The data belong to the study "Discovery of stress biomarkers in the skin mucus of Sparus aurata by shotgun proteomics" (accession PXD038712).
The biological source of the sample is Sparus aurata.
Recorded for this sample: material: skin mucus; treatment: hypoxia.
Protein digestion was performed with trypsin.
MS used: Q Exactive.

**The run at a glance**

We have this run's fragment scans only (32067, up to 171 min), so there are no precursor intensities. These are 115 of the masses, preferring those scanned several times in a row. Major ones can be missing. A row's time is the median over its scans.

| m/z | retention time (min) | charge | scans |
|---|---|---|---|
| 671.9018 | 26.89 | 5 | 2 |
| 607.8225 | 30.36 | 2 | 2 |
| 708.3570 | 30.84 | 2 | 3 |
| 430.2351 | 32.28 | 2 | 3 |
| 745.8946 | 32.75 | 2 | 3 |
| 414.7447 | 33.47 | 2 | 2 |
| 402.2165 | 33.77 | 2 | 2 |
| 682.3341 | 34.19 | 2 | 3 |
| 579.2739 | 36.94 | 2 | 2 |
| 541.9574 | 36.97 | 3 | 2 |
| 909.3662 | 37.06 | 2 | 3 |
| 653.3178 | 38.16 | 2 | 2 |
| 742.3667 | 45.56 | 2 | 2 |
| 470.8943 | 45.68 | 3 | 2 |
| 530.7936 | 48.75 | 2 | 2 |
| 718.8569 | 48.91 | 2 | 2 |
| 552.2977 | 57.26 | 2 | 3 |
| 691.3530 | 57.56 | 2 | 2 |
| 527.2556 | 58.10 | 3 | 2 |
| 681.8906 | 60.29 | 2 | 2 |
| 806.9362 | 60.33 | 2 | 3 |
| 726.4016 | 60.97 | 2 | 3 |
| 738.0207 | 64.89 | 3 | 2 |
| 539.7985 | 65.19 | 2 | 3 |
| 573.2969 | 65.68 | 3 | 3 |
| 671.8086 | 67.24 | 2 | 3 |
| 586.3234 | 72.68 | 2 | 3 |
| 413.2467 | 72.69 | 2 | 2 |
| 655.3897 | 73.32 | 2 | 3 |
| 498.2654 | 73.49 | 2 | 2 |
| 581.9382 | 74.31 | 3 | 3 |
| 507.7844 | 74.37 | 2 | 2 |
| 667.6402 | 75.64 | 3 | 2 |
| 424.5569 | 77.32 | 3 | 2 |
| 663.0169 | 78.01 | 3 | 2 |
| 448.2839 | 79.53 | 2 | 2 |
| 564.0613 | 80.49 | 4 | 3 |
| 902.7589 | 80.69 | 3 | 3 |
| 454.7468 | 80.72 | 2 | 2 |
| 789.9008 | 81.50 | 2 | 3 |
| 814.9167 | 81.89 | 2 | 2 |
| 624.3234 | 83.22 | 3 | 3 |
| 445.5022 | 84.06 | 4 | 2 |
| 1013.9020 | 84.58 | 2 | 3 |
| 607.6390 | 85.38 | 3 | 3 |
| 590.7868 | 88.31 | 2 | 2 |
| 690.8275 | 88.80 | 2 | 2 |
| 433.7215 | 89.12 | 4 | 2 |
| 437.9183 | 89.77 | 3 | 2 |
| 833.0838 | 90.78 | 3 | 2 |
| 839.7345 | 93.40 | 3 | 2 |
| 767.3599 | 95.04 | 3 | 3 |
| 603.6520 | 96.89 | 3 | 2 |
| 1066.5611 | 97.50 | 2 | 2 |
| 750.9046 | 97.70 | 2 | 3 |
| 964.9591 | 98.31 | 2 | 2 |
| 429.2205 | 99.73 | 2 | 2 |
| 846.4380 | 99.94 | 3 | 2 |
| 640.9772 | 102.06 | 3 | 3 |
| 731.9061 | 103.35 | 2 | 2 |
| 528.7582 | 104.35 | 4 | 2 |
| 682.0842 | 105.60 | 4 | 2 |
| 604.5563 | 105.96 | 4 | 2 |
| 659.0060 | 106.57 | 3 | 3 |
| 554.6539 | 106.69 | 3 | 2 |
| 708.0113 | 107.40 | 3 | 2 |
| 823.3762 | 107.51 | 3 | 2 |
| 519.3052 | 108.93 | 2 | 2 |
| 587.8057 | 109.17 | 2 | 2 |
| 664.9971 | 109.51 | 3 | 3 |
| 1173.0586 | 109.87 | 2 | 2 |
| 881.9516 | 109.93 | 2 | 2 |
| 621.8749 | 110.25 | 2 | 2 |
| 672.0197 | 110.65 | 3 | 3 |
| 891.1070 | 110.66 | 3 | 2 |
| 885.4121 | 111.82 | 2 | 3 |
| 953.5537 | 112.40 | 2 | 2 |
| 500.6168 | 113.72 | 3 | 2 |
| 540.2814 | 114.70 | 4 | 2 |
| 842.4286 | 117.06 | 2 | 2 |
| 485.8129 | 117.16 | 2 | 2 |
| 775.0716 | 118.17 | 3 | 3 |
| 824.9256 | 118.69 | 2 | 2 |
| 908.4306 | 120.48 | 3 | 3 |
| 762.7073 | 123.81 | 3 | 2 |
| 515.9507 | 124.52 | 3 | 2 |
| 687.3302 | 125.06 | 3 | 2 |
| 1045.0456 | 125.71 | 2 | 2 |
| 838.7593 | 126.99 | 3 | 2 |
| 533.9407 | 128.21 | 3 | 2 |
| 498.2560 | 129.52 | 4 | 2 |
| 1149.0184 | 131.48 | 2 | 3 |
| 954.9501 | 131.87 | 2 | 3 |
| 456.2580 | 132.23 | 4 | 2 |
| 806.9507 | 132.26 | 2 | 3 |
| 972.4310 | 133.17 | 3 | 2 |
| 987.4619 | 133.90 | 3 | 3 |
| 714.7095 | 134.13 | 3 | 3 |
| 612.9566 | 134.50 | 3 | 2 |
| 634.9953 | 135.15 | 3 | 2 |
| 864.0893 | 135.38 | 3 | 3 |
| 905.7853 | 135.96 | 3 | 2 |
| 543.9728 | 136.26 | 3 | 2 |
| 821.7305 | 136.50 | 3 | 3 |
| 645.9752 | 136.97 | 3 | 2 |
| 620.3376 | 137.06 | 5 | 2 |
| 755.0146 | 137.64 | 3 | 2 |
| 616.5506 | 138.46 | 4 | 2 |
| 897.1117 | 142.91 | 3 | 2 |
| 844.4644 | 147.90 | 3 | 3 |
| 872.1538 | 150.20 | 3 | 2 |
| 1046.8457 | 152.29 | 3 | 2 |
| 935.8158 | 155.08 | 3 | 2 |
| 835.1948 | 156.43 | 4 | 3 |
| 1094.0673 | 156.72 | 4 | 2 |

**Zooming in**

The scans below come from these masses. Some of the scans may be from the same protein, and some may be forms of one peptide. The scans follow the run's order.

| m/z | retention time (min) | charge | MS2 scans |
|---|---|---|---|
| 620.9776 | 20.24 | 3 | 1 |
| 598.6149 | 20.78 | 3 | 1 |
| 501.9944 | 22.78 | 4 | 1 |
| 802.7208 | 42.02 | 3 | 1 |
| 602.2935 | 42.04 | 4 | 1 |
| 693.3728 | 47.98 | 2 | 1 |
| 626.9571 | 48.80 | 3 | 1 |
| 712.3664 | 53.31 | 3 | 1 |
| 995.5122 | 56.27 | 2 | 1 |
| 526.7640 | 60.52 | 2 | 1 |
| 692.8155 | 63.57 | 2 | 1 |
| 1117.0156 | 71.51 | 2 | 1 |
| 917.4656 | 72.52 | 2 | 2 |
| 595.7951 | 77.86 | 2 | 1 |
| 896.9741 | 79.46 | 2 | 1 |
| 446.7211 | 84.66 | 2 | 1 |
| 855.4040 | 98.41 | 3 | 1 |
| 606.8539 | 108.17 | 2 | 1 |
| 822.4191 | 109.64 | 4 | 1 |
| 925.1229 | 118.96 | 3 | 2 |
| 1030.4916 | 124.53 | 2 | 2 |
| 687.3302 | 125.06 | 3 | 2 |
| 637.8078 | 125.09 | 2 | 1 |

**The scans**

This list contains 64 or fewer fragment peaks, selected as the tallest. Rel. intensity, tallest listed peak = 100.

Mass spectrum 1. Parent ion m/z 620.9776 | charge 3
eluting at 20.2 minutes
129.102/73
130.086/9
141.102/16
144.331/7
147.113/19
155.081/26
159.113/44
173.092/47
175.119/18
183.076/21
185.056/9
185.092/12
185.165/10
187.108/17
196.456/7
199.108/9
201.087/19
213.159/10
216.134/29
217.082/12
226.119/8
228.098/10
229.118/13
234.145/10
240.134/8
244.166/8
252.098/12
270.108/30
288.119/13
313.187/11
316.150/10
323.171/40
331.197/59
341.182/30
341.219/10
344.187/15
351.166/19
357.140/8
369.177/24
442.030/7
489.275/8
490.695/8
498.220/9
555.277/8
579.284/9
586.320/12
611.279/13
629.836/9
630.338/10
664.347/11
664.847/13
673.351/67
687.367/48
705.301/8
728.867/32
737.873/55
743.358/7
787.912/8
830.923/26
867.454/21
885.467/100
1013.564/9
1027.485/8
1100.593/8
Rank 1: EASVESSASKPTPTGTPSK
Est. probability: 0.99
Annotated peaks: 129.102 [y1-H2O], 130.086 [y1-NH3], 147.113 [y1], 159.113 [int(SV-CO)], 173.092 [a2], 183.076 [b2-H2O], 185.092 [int(PS)], 187.108 [int(SV)], 199.108 [int(PT)], 201.087 [b2], 216.134 [y2-H2O], 217.082 [int(ES)], 229.118 [int(VE)], 234.145 [y2], 270.108 [b3-H2O], 288.119 [b3], 313.187 [y3-H2O], 316.150 [int(SVE)], 331.197 [y3], 344.187 [y7^2], 369.177 [b4-H2O], 498.220 [b5-H2O], 555.277 [int(PTPTGT)], 586.320 [y12^2], 629.836 [y13^2], 630.338 [y13^2+i], 664.347 [y14-H2O^2], 664.847 [y14-H2O^2+i], 673.351 [y14^2], 687.367 [y7], 728.867 [y15-H2O^2], 737.873 [y15^2], 830.923 [y17^2], 867.454 [y9-H2O], 885.467 [y9], 1013.564 [y10], 1100.593 [y11]

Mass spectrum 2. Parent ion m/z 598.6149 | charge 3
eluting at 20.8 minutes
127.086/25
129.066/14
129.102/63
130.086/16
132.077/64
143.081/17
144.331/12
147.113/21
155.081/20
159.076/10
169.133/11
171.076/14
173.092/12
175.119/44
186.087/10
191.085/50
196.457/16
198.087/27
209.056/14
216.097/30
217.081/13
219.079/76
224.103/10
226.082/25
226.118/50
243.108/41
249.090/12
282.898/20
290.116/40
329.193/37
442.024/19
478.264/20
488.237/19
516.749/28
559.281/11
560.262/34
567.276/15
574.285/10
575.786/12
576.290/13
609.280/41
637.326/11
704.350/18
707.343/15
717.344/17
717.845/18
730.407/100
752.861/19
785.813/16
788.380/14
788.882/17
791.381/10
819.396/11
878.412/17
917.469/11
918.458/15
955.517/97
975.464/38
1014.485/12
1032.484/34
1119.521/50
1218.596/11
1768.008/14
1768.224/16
Rank 1: M[Oxidation]AAAGGTVSGPSSSC[Carbamidomethyl]KPGR
Est. probability: 0.99
Annotated peaks: 155.081 [b2-CH4SO], 175.119 [y1], 186.087 [int(AGG)], 191.085 [a2], 198.087 [int(GGT-H2O)], 216.097 [int(GGT)], 219.079 [b2], 226.118 [b3-CH4SO], 290.116 [b3], 329.193 [y3], 488.237 [y9^2], 516.749 [y10^2], 560.262 [y11^2], 704.350 [y6], 717.344 [y15^2], 717.845 [y15^2+i], 752.861 [y16^2], 788.380 [y17^2], 788.882 [y17^2+i], 791.381 [y7], 878.412 [y8], 975.464 [y9], 1014.485 [y10-H2O], 1032.484 [y10], 1119.521 [y11], 1218.596 [y12]

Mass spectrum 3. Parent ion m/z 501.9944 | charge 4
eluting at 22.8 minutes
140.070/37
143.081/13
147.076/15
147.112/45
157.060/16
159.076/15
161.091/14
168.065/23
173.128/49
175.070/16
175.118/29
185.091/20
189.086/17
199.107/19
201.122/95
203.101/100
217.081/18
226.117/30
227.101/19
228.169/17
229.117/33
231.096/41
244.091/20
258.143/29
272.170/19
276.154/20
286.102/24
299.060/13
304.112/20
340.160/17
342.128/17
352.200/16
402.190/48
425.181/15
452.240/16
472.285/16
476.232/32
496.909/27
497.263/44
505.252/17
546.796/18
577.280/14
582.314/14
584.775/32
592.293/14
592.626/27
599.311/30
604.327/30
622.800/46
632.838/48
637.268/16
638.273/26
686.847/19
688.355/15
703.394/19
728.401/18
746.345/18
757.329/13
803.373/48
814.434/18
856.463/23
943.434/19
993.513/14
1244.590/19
Rank 1: TESSEVKPEDAEVKAEEK
Est. probability: 0.99
Annotated peaks: 147.112 [y1], 203.101 [y3^2], 231.096 [b2], 258.143 [y2-H2O], 276.154 [y2], 286.102 [int(ESS-H2O)], 304.112 [int(ESS)], 342.128 [int(PED)], 352.200 [y6^2], 452.240 [y8^2], 476.232 [y4], 592.293 [y16^3], 592.626 [y16^3+i], 604.327 [y5], 622.800 [y11^2], 686.847 [y12^2], 703.394 [y6], 814.434 [y7-H2O], 1244.590 [y11]

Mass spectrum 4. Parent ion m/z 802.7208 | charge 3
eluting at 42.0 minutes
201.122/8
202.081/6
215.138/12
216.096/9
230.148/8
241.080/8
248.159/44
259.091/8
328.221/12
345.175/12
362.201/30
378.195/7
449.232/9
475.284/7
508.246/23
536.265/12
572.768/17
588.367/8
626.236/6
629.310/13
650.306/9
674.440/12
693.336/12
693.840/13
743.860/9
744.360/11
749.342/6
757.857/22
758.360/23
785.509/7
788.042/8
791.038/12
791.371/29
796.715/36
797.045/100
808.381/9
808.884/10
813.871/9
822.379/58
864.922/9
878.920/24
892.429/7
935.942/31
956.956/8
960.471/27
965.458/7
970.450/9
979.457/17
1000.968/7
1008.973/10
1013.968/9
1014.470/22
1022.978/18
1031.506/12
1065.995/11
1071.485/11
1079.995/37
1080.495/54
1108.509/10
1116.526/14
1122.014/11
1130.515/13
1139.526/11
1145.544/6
Rank 1: RQTQTERDELQEEINSSNTK
Est. probability: 0.99
Annotated peaks: 202.081 [int(NS)], 216.096 [int(NT)], 230.148 [y2-H2O], 241.080 [int(EE-H2O)], 248.159 [y2], 259.091 [int(EE)], 345.175 [y3-NH3], 362.201 [y3], 449.232 [y4], 508.246 [b8^2], 536.265 [y5], 572.768 [b9^2], 629.310 [b10^2], 650.306 [y6], 693.336 [b11^2], 693.840 [b11^2+i], 744.360 [b6], 749.342 [b12-NH3^2], 757.857 [b12^2], 758.360 [b12^2+i], 796.715 [precursor-H2O^3], 797.045 [precursor-NH3^3], 813.871 [b13-NH3^2], 822.379 [b13^2], 878.920 [b14^2], 892.429 [y8], 935.942 [b15^2], 970.450 [b16-H2O^2], 979.457 [b16^2], 1013.968 [b17-H2O^2], 1022.978 [b17^2], 1071.485 [b18-NH3^2], 1079.995 [b18^2], 1080.495 [b18^2+i], 1122.014 [b19-NH3^2], 1130.515 [b19^2]

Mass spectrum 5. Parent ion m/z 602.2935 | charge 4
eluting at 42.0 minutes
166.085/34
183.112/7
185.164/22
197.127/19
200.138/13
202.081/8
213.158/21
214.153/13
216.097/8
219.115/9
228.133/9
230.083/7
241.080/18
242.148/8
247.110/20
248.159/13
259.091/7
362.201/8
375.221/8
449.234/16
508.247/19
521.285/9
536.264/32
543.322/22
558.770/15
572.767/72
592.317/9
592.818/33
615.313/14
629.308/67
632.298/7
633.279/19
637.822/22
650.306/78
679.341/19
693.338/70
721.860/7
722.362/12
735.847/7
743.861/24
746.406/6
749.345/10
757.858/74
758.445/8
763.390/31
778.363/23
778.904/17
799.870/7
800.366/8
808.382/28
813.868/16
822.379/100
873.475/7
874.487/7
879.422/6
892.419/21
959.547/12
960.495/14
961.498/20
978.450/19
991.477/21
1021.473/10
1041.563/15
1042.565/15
The same neutral mass as scan 4, at another charge and at about the same time. Recurring here: scan 4's b11^2, b12^2, b13^2, y2, y3, y4, y5 and y6.
Rank 1: RQTQTERDELQEEINSSNTK
Est. probability: 0.99
Annotated peaks: 200.138 [int(IN-CO)], 202.081 [int(NS)], 214.153 [int(LQ-CO)], 216.097 [int(NT)], 228.133 [int(IN)], 241.080 [int(EE-H2O)], 242.148 [int(LQ)], 248.159 [y2], 259.091 [int(EE)], 362.201 [y3], 449.234 [y4], 508.247 [b8^2], 536.264 [y5], 572.767 [b9^2], 615.313 [b5], 629.308 [b10^2], 632.298 [y6-H2O], 633.279 [y6-NH3], 650.306 [y6], 693.338 [b11^2], 749.345 [b12-NH3^2], 757.858 [b12^2], 763.390 [y7], 813.868 [b13-NH3^2], 822.379 [b13^2], 1021.473 [y9]

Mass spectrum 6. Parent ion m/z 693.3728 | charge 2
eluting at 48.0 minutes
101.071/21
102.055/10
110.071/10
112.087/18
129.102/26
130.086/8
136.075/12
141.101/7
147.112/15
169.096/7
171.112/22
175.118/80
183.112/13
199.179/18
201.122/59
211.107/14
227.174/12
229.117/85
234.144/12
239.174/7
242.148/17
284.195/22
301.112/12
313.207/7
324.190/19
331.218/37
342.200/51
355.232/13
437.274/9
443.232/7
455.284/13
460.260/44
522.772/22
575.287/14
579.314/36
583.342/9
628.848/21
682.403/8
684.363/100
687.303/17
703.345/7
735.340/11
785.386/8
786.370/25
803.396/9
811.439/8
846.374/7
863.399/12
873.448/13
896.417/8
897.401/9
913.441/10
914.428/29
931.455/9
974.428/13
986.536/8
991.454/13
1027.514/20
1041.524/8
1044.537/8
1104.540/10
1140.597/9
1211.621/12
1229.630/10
Rank 1: EVLLQVEDERR
Est. probability: 0.99
Annotated peaks: 101.071 [Imm-Q], 102.055 [a1], 112.087 [Imm-R-NH3], 175.118 [y1], 199.179 [int(LL-CO)], 201.122 [a2], 211.107 [b2-H2O], 227.174 [int(LL)], 229.117 [b2], 242.148 [int(LQ)], 313.207 [y2-H2O], 324.190 [b3-H2O], 331.218 [y2], 342.200 [b3], 355.232 [int(LLQ)], 437.274 [b4-H2O], 443.232 [y3-NH3], 455.284 [b4], 460.260 [y3], 522.772 [y8^2], 575.287 [y4], 579.314 [y9^2], 583.342 [b5], 628.848 [y10^2], 682.403 [b6], 684.363 [precursor-H2O^2], 687.303 [y5-NH3], 785.386 [y6-H2O], 786.370 [y6-NH3], 803.396 [y6], 913.441 [y7-H2O], 914.428 [y7-NH3], 931.455 [y7], 1027.514 [y8-NH3], 1044.537 [y8], 1140.597 [y9-NH3], 1211.621 [b10]

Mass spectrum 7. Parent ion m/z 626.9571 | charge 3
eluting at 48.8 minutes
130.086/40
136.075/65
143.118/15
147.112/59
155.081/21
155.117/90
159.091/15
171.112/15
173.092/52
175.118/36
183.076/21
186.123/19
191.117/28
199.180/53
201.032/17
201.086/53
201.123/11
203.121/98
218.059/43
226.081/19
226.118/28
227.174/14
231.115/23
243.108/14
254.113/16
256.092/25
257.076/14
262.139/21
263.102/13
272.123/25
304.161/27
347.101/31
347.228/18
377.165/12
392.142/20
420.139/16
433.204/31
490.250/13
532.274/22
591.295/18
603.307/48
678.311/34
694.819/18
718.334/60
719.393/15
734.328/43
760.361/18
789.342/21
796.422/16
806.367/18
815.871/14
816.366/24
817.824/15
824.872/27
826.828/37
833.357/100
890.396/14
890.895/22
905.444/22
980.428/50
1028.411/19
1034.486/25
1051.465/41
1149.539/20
Rank 1: VMENQQDEWKEDSLK
Est. probability: 0.99
Annotated peaks: 130.086 [y1-NH3], 147.112 [y1], 159.091 [Imm-W], 203.121 [a2], 231.115 [b2], 347.228 [y3], 591.295 [y5], 694.819 [y11-NH3^2], 719.393 [y6], 760.361 [y12^2], 815.871 [y13-H2O^2], 816.366 [y13-NH3^2], 824.872 [y13^2], 890.396 [y14^2], 890.895 [y14^2+i], 1149.539 [y9]

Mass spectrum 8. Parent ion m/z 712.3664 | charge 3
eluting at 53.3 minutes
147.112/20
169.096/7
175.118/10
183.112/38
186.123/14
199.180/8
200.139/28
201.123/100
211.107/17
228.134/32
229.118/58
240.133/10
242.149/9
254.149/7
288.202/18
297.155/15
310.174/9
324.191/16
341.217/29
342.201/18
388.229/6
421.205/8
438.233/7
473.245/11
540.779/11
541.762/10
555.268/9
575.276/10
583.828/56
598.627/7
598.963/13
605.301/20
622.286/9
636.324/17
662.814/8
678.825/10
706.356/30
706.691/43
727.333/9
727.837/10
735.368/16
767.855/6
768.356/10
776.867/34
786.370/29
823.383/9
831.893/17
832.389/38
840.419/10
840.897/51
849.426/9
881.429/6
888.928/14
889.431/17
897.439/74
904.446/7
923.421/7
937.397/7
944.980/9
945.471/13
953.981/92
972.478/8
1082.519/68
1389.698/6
Against scan 6, this peptide measures about 749.35 Da heavier. Shared peaks include scan 6's b2 and b3. Moved by the same mass, divided by the ion's charge: scan 6's y8^2 to 897.439 (y14^2 here), y9^2 to 953.981 (y15^2 here).
Rank 1: EVLLQVEDERRNTDQYK
Est. probability: 0.90
Annotated peaks: 147.112 [y1], 200.139 [int(QV-CO)], 201.123 [a2], 211.107 [b2-H2O], 228.134 [int(QV)], 229.118 [b2], 242.149 [int(LQ)], 310.174 [y2], 324.191 [b3-H2O], 341.217 [int(LQV)], 342.201 [b3], 421.205 [y3-NH3], 438.233 [y3], 540.779 [y8^2], 598.627 [y14^3], 598.963 [y14^3+i], 605.301 [y9^2], 636.324 [y15^3], 662.814 [y10^2], 706.356 [precursor-H2O^3], 706.691 [precursor-NH3^3], 727.333 [y11^2], 727.837 [y11^2+i], 768.356 [y6], 776.867 [y12^2], 831.893 [y13-H2O^2], 832.389 [y13-NH3^2], 840.419 [b14-H2O^2], 840.897 [y13^2], 849.426 [b14^2], 888.928 [y14-NH3^2], 889.431 [y14-NH3^2+i], 897.439 [y14^2], 904.446 [b15-H2O^2], 944.980 [y15-H2O^2], 945.471 [y15-NH3^2], 953.981 [y15^2]

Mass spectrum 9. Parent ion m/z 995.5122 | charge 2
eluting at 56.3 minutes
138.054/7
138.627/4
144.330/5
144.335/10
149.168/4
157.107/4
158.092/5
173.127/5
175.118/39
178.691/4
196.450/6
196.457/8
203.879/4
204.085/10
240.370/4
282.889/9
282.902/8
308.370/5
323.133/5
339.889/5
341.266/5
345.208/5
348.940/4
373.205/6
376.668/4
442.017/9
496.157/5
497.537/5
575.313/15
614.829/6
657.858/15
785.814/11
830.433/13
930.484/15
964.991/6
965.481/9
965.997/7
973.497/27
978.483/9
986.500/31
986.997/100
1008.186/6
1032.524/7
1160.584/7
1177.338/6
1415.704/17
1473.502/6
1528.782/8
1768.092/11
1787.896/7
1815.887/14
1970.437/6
Rank 1: RTTLQTEQLNTELSAER
Est. probability: 0.90
Annotated peaks: 157.107 [y1-H2O], 158.092 [y1-NH3], 175.118 [y1], 575.313 [y5], 830.433 [b7], 986.500 [precursor-H2O^2], 986.997 [precursor-NH3^2], 1032.524 [y9], 1160.584 [y10], 1415.704 [b12], 1528.782 [b13], 1787.896 [a16], 1815.887 [b16]

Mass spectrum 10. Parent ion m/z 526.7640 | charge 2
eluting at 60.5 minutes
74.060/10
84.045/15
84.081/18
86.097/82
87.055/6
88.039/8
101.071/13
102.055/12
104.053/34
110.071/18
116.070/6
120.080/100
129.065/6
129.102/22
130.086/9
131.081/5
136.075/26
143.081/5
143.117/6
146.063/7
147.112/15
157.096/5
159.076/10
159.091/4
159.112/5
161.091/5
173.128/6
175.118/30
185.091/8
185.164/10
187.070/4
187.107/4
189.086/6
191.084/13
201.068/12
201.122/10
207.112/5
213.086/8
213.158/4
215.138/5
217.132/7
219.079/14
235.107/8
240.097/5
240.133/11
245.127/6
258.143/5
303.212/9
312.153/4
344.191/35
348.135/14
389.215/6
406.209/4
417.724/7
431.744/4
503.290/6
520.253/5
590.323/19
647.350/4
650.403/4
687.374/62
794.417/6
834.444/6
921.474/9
Rank 1: MSFPSSIQR
Est. probability: 0.99
Annotated peaks: 84.045 [Imm-Q-NH3], 86.097 [Imm-L/I], 101.071 [Imm-Q], 104.053 [Imm-M], 120.080 [Imm-F], 157.096 [int(PS-CO)], 173.128 [int(SI-CO)], 175.118 [y1], 185.091 [int(PS)], 191.084 [a2], 201.068 [b2-H2O], 201.122 [int(SI)], 207.112 [int(SF-CO)], 217.132 [int(FP-CO)], 219.079 [b2], 235.107 [int(SF)], 245.127 [int(FP)], 344.191 [y6^2], 348.135 [b3-H2O], 417.724 [y7^2], 503.290 [y4], 590.323 [y5], 687.374 [y6], 834.444 [y7], 921.474 [y8]

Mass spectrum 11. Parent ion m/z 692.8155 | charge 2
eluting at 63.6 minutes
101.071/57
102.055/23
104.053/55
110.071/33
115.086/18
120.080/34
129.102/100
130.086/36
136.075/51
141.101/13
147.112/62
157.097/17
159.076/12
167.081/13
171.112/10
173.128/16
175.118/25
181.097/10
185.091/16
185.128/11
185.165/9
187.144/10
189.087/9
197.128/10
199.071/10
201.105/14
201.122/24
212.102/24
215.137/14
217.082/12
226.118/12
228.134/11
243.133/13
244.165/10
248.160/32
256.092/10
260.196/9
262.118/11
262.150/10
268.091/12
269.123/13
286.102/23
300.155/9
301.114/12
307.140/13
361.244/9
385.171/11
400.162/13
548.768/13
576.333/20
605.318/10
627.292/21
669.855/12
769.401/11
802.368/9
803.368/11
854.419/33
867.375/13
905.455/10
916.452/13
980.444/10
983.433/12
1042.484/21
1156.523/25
Rank 1: MPNGMYDGSALTK
Est. probability: 0.99
Annotated peaks: 104.053 [Imm-M], 129.102 [y1-H2O], 130.086 [y1-NH3], 136.075 [Imm-Y], 147.112 [y1], 201.105 [a2], 248.160 [y2], 269.123 [int(PNG)], 361.244 [y3], 400.162 [b4], 576.333 [y6], 627.292 [y12^2], 854.419 [y8], 1042.484 [y10], 1156.523 [y11]

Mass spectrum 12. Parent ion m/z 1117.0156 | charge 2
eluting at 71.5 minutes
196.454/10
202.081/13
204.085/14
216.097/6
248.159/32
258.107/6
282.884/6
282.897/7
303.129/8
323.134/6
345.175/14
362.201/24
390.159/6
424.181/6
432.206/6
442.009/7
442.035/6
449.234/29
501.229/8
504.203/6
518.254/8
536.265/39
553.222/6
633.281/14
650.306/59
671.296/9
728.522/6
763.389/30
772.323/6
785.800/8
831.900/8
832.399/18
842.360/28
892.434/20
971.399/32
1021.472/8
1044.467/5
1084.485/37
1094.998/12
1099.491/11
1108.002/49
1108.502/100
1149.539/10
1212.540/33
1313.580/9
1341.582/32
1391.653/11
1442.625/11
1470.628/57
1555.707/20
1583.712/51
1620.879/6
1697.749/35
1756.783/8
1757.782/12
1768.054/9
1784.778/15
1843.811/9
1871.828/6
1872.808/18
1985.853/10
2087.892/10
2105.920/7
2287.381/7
Relative to scan 4, this peptide measures about 173.12 Da lighter. The peaks in common include that scan's y2, y3, y4, y5, y6 and y8. Shifted by that mass, divided by the ion's charge: that scan's b12^2 to 671.296 (b11^2 here).
Rank 1: [Gln->pyro-Glu]-QTQTERDELQEEINSSNTK
Est. probability: 0.99
Annotated peaks: 202.081 [int(NS)], 216.097 [int(NT)], 248.159 [y2], 258.107 [int(QE)], 303.129 [int(SNT)], 323.134 [b3-H2O], 345.175 [y3-NH3], 362.201 [y3], 390.159 [int(SSNT)], 424.181 [b4-H2O], 432.206 [y4-NH3], 449.234 [y4], 518.254 [y5-H2O], 536.265 [y5], 553.222 [b5-H2O], 633.281 [y6-NH3], 650.306 [y6], 671.296 [b11^2], 763.389 [y7], 831.900 [y14^2], 842.360 [b7], 892.434 [y8], 971.399 [b8], 1021.472 [y9], 1084.485 [b9], 1108.002 [precursor-H2O^2], 1108.502 [precursor-NH3^2], 1149.539 [y10], 1212.540 [b10], 1313.580 [a11], 1341.582 [b11], 1391.653 [y12], 1442.625 [a12], 1470.628 [b12], 1555.707 [a13], 1583.712 [b13], 1697.749 [b14], 1756.783 [a15], 1757.782 [a15+i], 1784.778 [b15], 1843.811 [a16], 1871.828 [b16], 1985.853 [b17]

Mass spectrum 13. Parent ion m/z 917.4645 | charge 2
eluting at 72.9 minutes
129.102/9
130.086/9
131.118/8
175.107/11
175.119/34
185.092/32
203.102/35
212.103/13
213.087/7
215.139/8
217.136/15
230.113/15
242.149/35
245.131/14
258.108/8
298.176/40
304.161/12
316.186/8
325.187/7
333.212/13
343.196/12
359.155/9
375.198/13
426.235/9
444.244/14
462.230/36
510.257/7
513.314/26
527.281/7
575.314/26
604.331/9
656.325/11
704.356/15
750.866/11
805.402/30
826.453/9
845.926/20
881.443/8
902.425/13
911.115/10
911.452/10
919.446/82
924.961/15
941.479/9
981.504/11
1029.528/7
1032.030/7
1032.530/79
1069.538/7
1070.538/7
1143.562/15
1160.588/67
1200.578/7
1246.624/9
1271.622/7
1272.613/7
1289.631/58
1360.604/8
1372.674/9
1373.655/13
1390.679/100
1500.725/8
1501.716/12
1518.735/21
Relative to scan 9, the neutral mass is about 156.10 Da lighter. Shared peaks include that scan's y1, y5, y9 and y10.
Rank 1: TTLQTEQLNTELSAER
Est. probability: 0.99
Annotated peaks: 175.107 [a2], 175.119 [y1], 185.092 [b2-H2O], 203.102 [b2], 212.103 [int(QT-H2O)], 215.139 [int(TL)], 230.113 [int(QT)], 242.149 [int(LQ)], 258.108 [int(EQ)], 298.176 [b3-H2O], 304.161 [y2], 316.186 [b3], 325.187 [int(TLQ-H2O)], 343.196 [int(TLQ)], 359.155 [int(QTE)], 375.198 [y3], 426.235 [b4-H2O], 444.244 [b4], 462.230 [y4], 527.281 [b5-H2O], 575.314 [y5], 656.325 [b6-H2O], 704.356 [y6], 750.866 [y13-H2O^2], 805.402 [y7], 902.425 [y8-NH3], 919.446 [y8], 1029.528 [b9], 1032.530 [y9], 1143.562 [y10-NH3], 1160.588 [y10], 1271.622 [y11-H2O], 1272.613 [y11-NH3], 1289.631 [y11], 1373.655 [y12-NH3], 1390.679 [y12], 1500.725 [y13-H2O], 1501.716 [y13-NH3], 1518.735 [y13]

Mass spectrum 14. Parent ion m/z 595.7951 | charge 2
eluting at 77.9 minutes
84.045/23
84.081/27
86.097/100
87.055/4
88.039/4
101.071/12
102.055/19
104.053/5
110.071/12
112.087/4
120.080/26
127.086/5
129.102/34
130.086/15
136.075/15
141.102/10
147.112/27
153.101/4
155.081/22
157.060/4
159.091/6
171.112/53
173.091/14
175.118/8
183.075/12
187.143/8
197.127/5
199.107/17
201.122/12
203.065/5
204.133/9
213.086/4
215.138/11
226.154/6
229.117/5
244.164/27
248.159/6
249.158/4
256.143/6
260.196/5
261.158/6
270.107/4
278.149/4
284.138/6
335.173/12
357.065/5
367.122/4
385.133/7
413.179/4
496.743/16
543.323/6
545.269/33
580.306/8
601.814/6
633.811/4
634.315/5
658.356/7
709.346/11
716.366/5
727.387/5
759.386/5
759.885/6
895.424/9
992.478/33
Rank 1: TPPWEGFQTK
Est. probability: 0.99
Annotated peaks: 84.045 [Imm-E-H2O], 84.081 [Imm-K-NH3], 101.071 [Imm-Q], 102.055 [Imm-E], 120.080 [Imm-F], 129.102 [y1-H2O], 130.086 [y1-NH3], 147.112 [y1], 159.091 [Imm-W], 171.112 [a2], 199.107 [b2], 248.159 [y2], 278.149 [b3-H2O], 413.179 [int(PWE)], 496.743 [y8^2], 545.269 [y9^2], 580.306 [y5], 709.346 [y6], 895.424 [y7], 992.478 [y8]

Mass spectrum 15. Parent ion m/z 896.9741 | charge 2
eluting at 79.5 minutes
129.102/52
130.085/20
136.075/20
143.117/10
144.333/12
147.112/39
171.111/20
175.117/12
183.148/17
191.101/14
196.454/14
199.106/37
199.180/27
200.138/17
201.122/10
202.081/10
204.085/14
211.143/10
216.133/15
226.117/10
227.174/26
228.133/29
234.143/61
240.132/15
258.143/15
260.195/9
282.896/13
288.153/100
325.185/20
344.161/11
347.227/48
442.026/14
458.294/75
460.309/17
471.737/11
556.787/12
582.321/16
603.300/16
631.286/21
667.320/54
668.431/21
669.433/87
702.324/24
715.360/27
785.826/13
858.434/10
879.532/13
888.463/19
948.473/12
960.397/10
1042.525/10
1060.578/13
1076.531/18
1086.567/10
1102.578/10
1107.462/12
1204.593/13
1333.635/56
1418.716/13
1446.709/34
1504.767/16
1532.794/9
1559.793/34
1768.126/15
Rank 1: ILFSSRDEQQEILSK
Est. probability: 0.99
Annotated peaks: 129.102 [y1-H2O], 130.085 [y1-NH3], 147.112 [y1], 199.180 [a2], 216.133 [y2-H2O], 227.174 [b2], 234.143 [y2], 347.227 [y3], 460.309 [y4], 667.320 [b11^2], 888.463 [precursor-NH3^2], 948.473 [b8], 1076.531 [b9], 1204.593 [b10], 1333.635 [b11], 1418.716 [a12], 1446.709 [b12], 1559.793 [b13]

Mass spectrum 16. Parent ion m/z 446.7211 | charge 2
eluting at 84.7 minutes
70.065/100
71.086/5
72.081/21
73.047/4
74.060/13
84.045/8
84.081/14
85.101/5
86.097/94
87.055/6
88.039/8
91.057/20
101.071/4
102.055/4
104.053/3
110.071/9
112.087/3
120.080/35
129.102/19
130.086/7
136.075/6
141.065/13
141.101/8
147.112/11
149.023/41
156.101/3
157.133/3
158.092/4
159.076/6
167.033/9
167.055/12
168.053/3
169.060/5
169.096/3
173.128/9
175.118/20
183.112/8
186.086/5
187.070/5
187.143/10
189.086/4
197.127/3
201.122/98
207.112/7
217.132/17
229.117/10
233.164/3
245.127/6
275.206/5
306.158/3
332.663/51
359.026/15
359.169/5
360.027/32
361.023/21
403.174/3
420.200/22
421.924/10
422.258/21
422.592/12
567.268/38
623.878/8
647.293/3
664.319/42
Rank 1: DLPFNMR
Est. probability: 0.99
Annotated peaks: 70.065 [Imm-P], 86.097 [Imm-L/I], 87.055 [Imm-N], 88.039 [a1], 104.053 [Imm-M], 112.087 [Imm-R-NH3], 120.080 [Imm-F], 158.092 [y1-NH3], 175.118 [y1], 201.122 [a2], 217.132 [int(PF-CO)], 229.117 [b2], 245.127 [int(PF)], 306.158 [y2], 332.663 [y5^2], 359.169 [int(PFN)], 403.174 [y3-NH3], 420.200 [y3], 567.268 [y4], 647.293 [y5-NH3], 664.319 [y5]

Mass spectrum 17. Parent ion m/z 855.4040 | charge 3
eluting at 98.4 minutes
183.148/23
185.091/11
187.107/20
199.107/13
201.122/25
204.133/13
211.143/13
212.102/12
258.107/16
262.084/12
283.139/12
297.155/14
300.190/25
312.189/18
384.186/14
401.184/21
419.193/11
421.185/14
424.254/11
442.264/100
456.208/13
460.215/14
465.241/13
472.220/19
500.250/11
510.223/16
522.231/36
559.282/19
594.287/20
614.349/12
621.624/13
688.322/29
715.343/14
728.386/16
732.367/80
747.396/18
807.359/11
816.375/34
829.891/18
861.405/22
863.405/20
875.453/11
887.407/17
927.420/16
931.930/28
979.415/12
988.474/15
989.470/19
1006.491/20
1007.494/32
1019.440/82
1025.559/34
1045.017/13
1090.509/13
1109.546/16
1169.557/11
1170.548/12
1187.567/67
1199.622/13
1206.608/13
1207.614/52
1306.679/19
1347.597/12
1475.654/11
Rank 1: VTMSVQC[Carbamidomethyl]VPLTC[Carbamidomethyl]PTQEPITC[Carbamidomethyl]NK via the M+1 peak
Est. probability: 0.90
Annotated peaks: 201.122 [b2], 312.189 [int(PLT)], 401.184 [b4-H2O], 419.193 [b4], 421.185 [y3], 456.208 [int(PTQE)], 472.220 [int(PLTC[Carbamidomethyl])], 500.250 [b5-H2O], 522.231 [y4], 594.287 [y10^2], 715.343 [y6-NH3], 732.367 [y6], 829.891 [y14^2], 861.405 [y7], 887.407 [b8-H2O], 989.470 [y8], 1090.509 [y9], 1169.557 [y10-H2O], 1170.548 [y10-NH3], 1187.567 [y10], 1347.597 [y11]

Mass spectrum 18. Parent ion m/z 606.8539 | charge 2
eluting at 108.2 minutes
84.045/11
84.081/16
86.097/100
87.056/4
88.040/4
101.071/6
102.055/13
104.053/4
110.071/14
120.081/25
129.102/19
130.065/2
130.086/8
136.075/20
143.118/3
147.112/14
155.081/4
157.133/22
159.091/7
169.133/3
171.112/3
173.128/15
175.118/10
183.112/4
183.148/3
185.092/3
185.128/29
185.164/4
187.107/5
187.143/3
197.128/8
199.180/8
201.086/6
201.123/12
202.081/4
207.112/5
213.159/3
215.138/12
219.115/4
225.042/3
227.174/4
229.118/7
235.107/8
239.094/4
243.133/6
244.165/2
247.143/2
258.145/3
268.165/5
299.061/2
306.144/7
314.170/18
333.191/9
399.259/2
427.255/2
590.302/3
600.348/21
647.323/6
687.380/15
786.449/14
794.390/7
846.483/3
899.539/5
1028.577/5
Rank 1: LAEIVSPGLWK
Est. probability: 0.99
Annotated peaks: 84.045 [Imm-E-H2O], 84.081 [Imm-K-NH3], 86.097 [Imm-L/I], 102.055 [Imm-E], 129.102 [y1-H2O], 130.086 [y1-NH3], 143.118 [int(GL-CO)], 147.112 [y1], 155.081 [int(PG)], 157.133 [a2], 159.091 [Imm-W], 171.112 [int(GL)], 185.092 [int(SP)], 185.128 [b2], 185.164 [int(IV-CO)], 187.107 [int(VS)], 201.086 [int(AE)], 213.159 [int(IV)], 215.138 [int(EI-CO)], 243.133 [int(EI)], 268.165 [int(PGL)], 314.170 [b3], 333.191 [y2], 399.259 [a4], 427.255 [b4], 600.348 [y5], 687.380 [y6], 786.449 [y7], 899.539 [y8], 1028.577 [y9]

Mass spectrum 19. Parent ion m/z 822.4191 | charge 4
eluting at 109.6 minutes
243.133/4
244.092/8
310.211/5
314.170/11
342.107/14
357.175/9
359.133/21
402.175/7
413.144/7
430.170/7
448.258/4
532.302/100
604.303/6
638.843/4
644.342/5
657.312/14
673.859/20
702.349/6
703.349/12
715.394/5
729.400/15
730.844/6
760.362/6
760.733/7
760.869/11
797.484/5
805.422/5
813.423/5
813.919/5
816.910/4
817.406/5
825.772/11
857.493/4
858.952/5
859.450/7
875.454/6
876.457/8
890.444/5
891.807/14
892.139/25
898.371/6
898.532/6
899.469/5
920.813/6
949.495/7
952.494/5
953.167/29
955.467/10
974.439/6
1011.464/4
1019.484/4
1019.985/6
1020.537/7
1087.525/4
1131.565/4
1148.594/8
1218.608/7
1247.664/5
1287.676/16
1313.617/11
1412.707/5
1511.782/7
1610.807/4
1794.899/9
Rank 1: WGDAPSPTPVPRPPDLAADAPDPAPLAGRPER
Est. probability: 0.90
Annotated peaks: 244.092 [int(GDA)], 359.133 [b3], 402.175 [a4], 430.170 [b4], 448.258 [y8^2], 532.302 [y10^2], 673.859 [y13^2], 825.772 [y24^3], 858.952 [y17^2], 859.450 [y25^3], 891.807 [y26^3], 892.139 [y26^3+i], 920.813 [y27^3], 953.167 [y28^3], 1087.525 [b11-H2O]

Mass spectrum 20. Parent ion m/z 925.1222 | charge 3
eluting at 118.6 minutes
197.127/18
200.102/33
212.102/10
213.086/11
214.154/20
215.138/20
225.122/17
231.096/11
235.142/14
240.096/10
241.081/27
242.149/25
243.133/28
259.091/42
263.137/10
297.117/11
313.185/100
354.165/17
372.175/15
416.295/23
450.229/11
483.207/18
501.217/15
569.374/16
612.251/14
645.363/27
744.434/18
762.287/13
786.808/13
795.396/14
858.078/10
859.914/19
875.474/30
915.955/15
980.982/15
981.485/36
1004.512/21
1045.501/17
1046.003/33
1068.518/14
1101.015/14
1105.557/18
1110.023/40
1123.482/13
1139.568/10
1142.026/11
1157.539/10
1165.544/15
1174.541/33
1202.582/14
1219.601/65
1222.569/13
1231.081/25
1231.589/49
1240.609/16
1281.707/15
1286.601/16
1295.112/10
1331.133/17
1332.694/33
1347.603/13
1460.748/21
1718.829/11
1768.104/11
Rank 1: IAQLEEELEEEQINTEMVNDRLK
Est. probability: 0.99
Annotated peaks: 200.102 [int(AQ)], 213.086 [int(TE-H2O)], 214.154 [int(QL-CO)], 215.138 [int(LE-CO)], 225.122 [int(LE-H2O)], 231.096 [int(TE)], 241.081 [int(EE-H2O)], 242.149 [int(QL)], 243.133 [int(LE)], 259.091 [int(EE)], 313.185 [b3], 354.165 [int(LEE-H2O)], 372.175 [int(LEE)], 416.295 [y3], 501.217 [int(LEEE)], 645.363 [y5], 744.434 [y6], 795.396 [y13^2], 859.914 [y14^2], 875.474 [y7], 980.982 [y16^2], 1004.512 [y8], 1045.501 [y17^2], 1046.003 [y17^2+i], 1101.015 [y18-H2O^2], 1105.557 [y9], 1110.023 [y18^2], 1165.544 [y19-H2O^2], 1174.541 [y19^2], 1202.582 [y10-NH3], 1219.601 [y10], 1222.569 [y20-NH3^2], 1231.081 [y20^2], 1231.589 [y20^2+i], 1286.601 [y21-NH3^2], 1295.112 [y21^2], 1332.694 [y11], 1460.748 [y12], 1718.829 [y14]

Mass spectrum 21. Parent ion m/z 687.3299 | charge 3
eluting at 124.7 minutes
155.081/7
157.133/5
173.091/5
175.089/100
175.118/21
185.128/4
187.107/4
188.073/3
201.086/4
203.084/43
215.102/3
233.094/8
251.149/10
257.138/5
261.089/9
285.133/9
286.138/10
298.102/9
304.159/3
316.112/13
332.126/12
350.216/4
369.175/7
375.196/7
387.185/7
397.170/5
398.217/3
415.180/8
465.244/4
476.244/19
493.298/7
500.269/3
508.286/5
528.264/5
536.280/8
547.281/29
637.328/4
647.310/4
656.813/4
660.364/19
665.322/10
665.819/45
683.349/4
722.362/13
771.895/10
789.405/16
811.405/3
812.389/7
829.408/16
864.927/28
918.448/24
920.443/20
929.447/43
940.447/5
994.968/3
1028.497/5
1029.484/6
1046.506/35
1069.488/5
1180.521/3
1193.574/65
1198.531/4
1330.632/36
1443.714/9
Rank 1: AMEADVLHFQEELATAER
Est. probability: 0.99
Annotated peaks: 155.081 [int(AT-H2O)], 157.133 [int(LA-CO)], 173.091 [int(AT)], 175.089 [a2], 175.118 [y1], 185.128 [int(LA)], 187.107 [int(DV-CO)], 201.086 [int(EA)], 203.084 [b2], 215.102 [int(DV)], 233.094 [int(ME-CO)], 251.149 [int(LH)], 257.138 [int(HF-CO)], 261.089 [int(ME)], 285.133 [int(HF)], 286.138 [int(ADV)], 298.102 [int(EAD-H2O)], 304.159 [y2], 316.112 [int(EAD)], 332.126 [b3], 350.216 [int(VLH)], 375.196 [y3], 398.217 [int(LHF)], 415.180 [int(EADV)], 465.244 [int(DVLH)], 476.244 [y4], 547.281 [y5], 656.813 [y11-H2O^2], 660.364 [y6], 665.819 [y11^2], 722.362 [y12^2], 771.895 [y13^2], 789.405 [y7], 829.408 [y14^2], 864.927 [y15^2], 918.448 [y8], 920.443 [y16-H2O^2], 929.447 [y16^2], 994.968 [y17^2], 1028.497 [y9-H2O], 1029.484 [y9-NH3], 1046.506 [y9], 1193.574 [y10], 1330.632 [y11], 1443.714 [y12]

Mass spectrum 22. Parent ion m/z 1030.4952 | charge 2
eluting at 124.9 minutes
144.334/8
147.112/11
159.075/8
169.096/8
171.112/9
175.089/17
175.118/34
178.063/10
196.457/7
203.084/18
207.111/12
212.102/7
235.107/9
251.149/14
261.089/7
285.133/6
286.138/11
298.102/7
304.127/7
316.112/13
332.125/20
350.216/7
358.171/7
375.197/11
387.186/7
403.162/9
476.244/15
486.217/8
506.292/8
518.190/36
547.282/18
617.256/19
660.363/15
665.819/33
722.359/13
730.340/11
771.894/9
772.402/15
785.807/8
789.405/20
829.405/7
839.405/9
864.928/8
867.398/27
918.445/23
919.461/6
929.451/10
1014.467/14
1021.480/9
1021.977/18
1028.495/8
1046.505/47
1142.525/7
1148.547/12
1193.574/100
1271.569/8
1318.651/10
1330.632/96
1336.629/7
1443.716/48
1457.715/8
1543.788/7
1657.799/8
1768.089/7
The same neutral mass as scan 21, in a different charge state and at about the same time. Shared peaks include that scan's y11, y11^2, y12, y12^2, y13^2, y14^2, y15^2 and y16^2.
Rank 1: AMEADVLHFQEELATAER
Est. probability: 0.99
Annotated peaks: 175.089 [a2], 175.118 [y1], 203.084 [b2], 251.149 [int(LH)], 261.089 [int(ME)], 285.133 [int(HF)], 286.138 [int(ADV)], 298.102 [int(EAD-H2O)], 304.127 [a3], 316.112 [int(EAD)], 332.125 [b3], 350.216 [int(VLH)], 358.171 [y3-NH3], 375.197 [y3], 403.162 [b4], 476.244 [y4], 518.190 [b5], 547.282 [y5], 617.256 [b6], 660.363 [y6], 665.819 [y11^2], 722.359 [y12^2], 730.340 [b7], 771.894 [y13^2], 772.402 [y13^2+i], 789.405 [y7], 829.405 [y14^2], 839.405 [a8], 864.928 [y15^2], 867.398 [b8], 918.445 [y8], 929.451 [y16^2], 1014.467 [b9], 1021.480 [precursor-H2O^2], 1021.977 [precursor-NH3^2], 1028.495 [y9-H2O], 1046.505 [y9], 1142.525 [b10], 1193.574 [y10], 1271.569 [b11], 1330.632 [y11], 1443.716 [y12], 1657.799 [y14]

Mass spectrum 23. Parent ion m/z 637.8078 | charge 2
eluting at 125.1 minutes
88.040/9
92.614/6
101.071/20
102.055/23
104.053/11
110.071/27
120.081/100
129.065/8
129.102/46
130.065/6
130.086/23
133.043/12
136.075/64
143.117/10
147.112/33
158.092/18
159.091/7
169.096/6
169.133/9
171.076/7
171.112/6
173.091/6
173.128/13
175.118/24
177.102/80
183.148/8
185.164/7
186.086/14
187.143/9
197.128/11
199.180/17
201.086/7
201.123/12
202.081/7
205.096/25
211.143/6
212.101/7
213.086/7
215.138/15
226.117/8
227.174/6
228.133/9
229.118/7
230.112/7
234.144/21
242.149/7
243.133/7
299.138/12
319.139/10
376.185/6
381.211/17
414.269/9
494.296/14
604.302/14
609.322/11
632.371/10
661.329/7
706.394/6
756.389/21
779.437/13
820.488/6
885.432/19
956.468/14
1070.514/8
Rank 1: GFNAEFDLFSK
Est. probability: 0.99
Annotated peaks: 88.040 [Imm-D], 102.055 [Imm-E], 120.081 [Imm-F], 129.102 [y1-H2O], 130.086 [y1-NH3], 147.112 [y1], 177.102 [a2], 205.096 [b2], 234.144 [y2], 319.139 [b3], 376.185 [int(FDL)], 381.211 [y3], 494.296 [y4], 609.322 [y5], 756.389 [y6], 885.432 [y7], 956.468 [y8], 1070.514 [y9]

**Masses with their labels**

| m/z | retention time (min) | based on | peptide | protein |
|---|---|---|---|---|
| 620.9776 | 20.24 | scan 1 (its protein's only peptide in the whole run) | EASVESSASKPTPTGTPSK | IBTK (rests on one peptide) |
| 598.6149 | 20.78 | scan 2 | M[Oxidation]AAAGGTVSGPSSSC[Carbamidomethyl]KPGR | HECTD1 |
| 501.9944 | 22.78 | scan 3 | TESSEVKPEDAEVKAEEK | CHD4 |
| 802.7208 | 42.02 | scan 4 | RQTQTERDELQEEINSSNTK | MYH9 |
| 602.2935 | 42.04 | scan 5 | RQTQTERDELQEEINSSNTK | MYH9 |
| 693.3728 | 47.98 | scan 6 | EVLLQVEDERR | MYH9 |
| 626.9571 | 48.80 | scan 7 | VMENQQDEWKEDSLK | Complement C3-like (A0A671YR33) |
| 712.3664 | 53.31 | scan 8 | EVLLQVEDERRNTDQYK | MYH9 |
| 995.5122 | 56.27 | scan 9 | RTTLQTEQLNTELSAER | MYH9 |
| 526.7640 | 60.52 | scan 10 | MSFPSSIQR | Complement C3-like (A0A671YR33) |
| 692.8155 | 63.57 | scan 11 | MPNGMYDGSALTK | CHD4 |
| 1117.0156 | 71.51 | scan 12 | [Gln->pyro-Glu]-QTQTERDELQEEINSSNTK | MYH9 |
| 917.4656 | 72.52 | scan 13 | TTLQTEQLNTELSAER | MYH9 |
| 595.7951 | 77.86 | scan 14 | TPPWEGFQTK | GAK |
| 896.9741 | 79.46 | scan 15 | ILFSSRDEQQEILSK | GAK |
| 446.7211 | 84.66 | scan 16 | DLPFNMR | MYH9 |
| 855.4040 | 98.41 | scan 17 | VTMSVQC[Carbamidomethyl]VPLTC[Carbamidomethyl]PTQEPITC[Carbamidomethyl]NK via the M+1 peak | Mucin-2-like (A0A671WQB2) |
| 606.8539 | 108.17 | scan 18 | LAEIVSPGLWK | Complement C3-like (A0A671YR33) |
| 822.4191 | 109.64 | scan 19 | WGDAPSPTPVPRPPDLAADAPDPAPLAGRPER | CHD4 |
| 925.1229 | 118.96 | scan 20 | IAQLEEELEEEQINTEMVNDRLK | MYH9 |
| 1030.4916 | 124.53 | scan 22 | AMEADVLHFQEELATAER | MYH9 |
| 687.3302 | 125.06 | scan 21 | AMEADVLHFQEELATAER | MYH9 |
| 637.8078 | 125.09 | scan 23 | GFNAEFDLFSK | Glutathione peroxidase (K9US36) |

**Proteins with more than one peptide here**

- Scans 3, 11 and 19: 3 peptides of Chromodomain helicase DNA binding protein 4a (CHD4, A0A671W9K3). These scans cover residues 509-540, 1036-1048 and 1668-1685 of its 1804 residues.
- Scans 4, 5, 6, 8, 9, 12, 13, 16, 20, 21 and 22: 9 peptides of Myosin-9 (MYH9, A0A671YFK1). These scans cover residues 1681-1698, 1701-1720, 1735-1774, 1850-1866 and 1928-1934 of its 1960 residues.
- Scans 7, 10 and 18: 3 peptides of Complement C3-like (LOC115582857, A0A671YR33). These scans cover residues 202-212, 287-295 and 718-732 of its 1654 residues.
- Scans 14 and 15: 2 peptides of Cyclin-G-associated kinase (GAK, A0A671WF67). These scans cover residues 758-767 and 773-787 of its 1307 residues.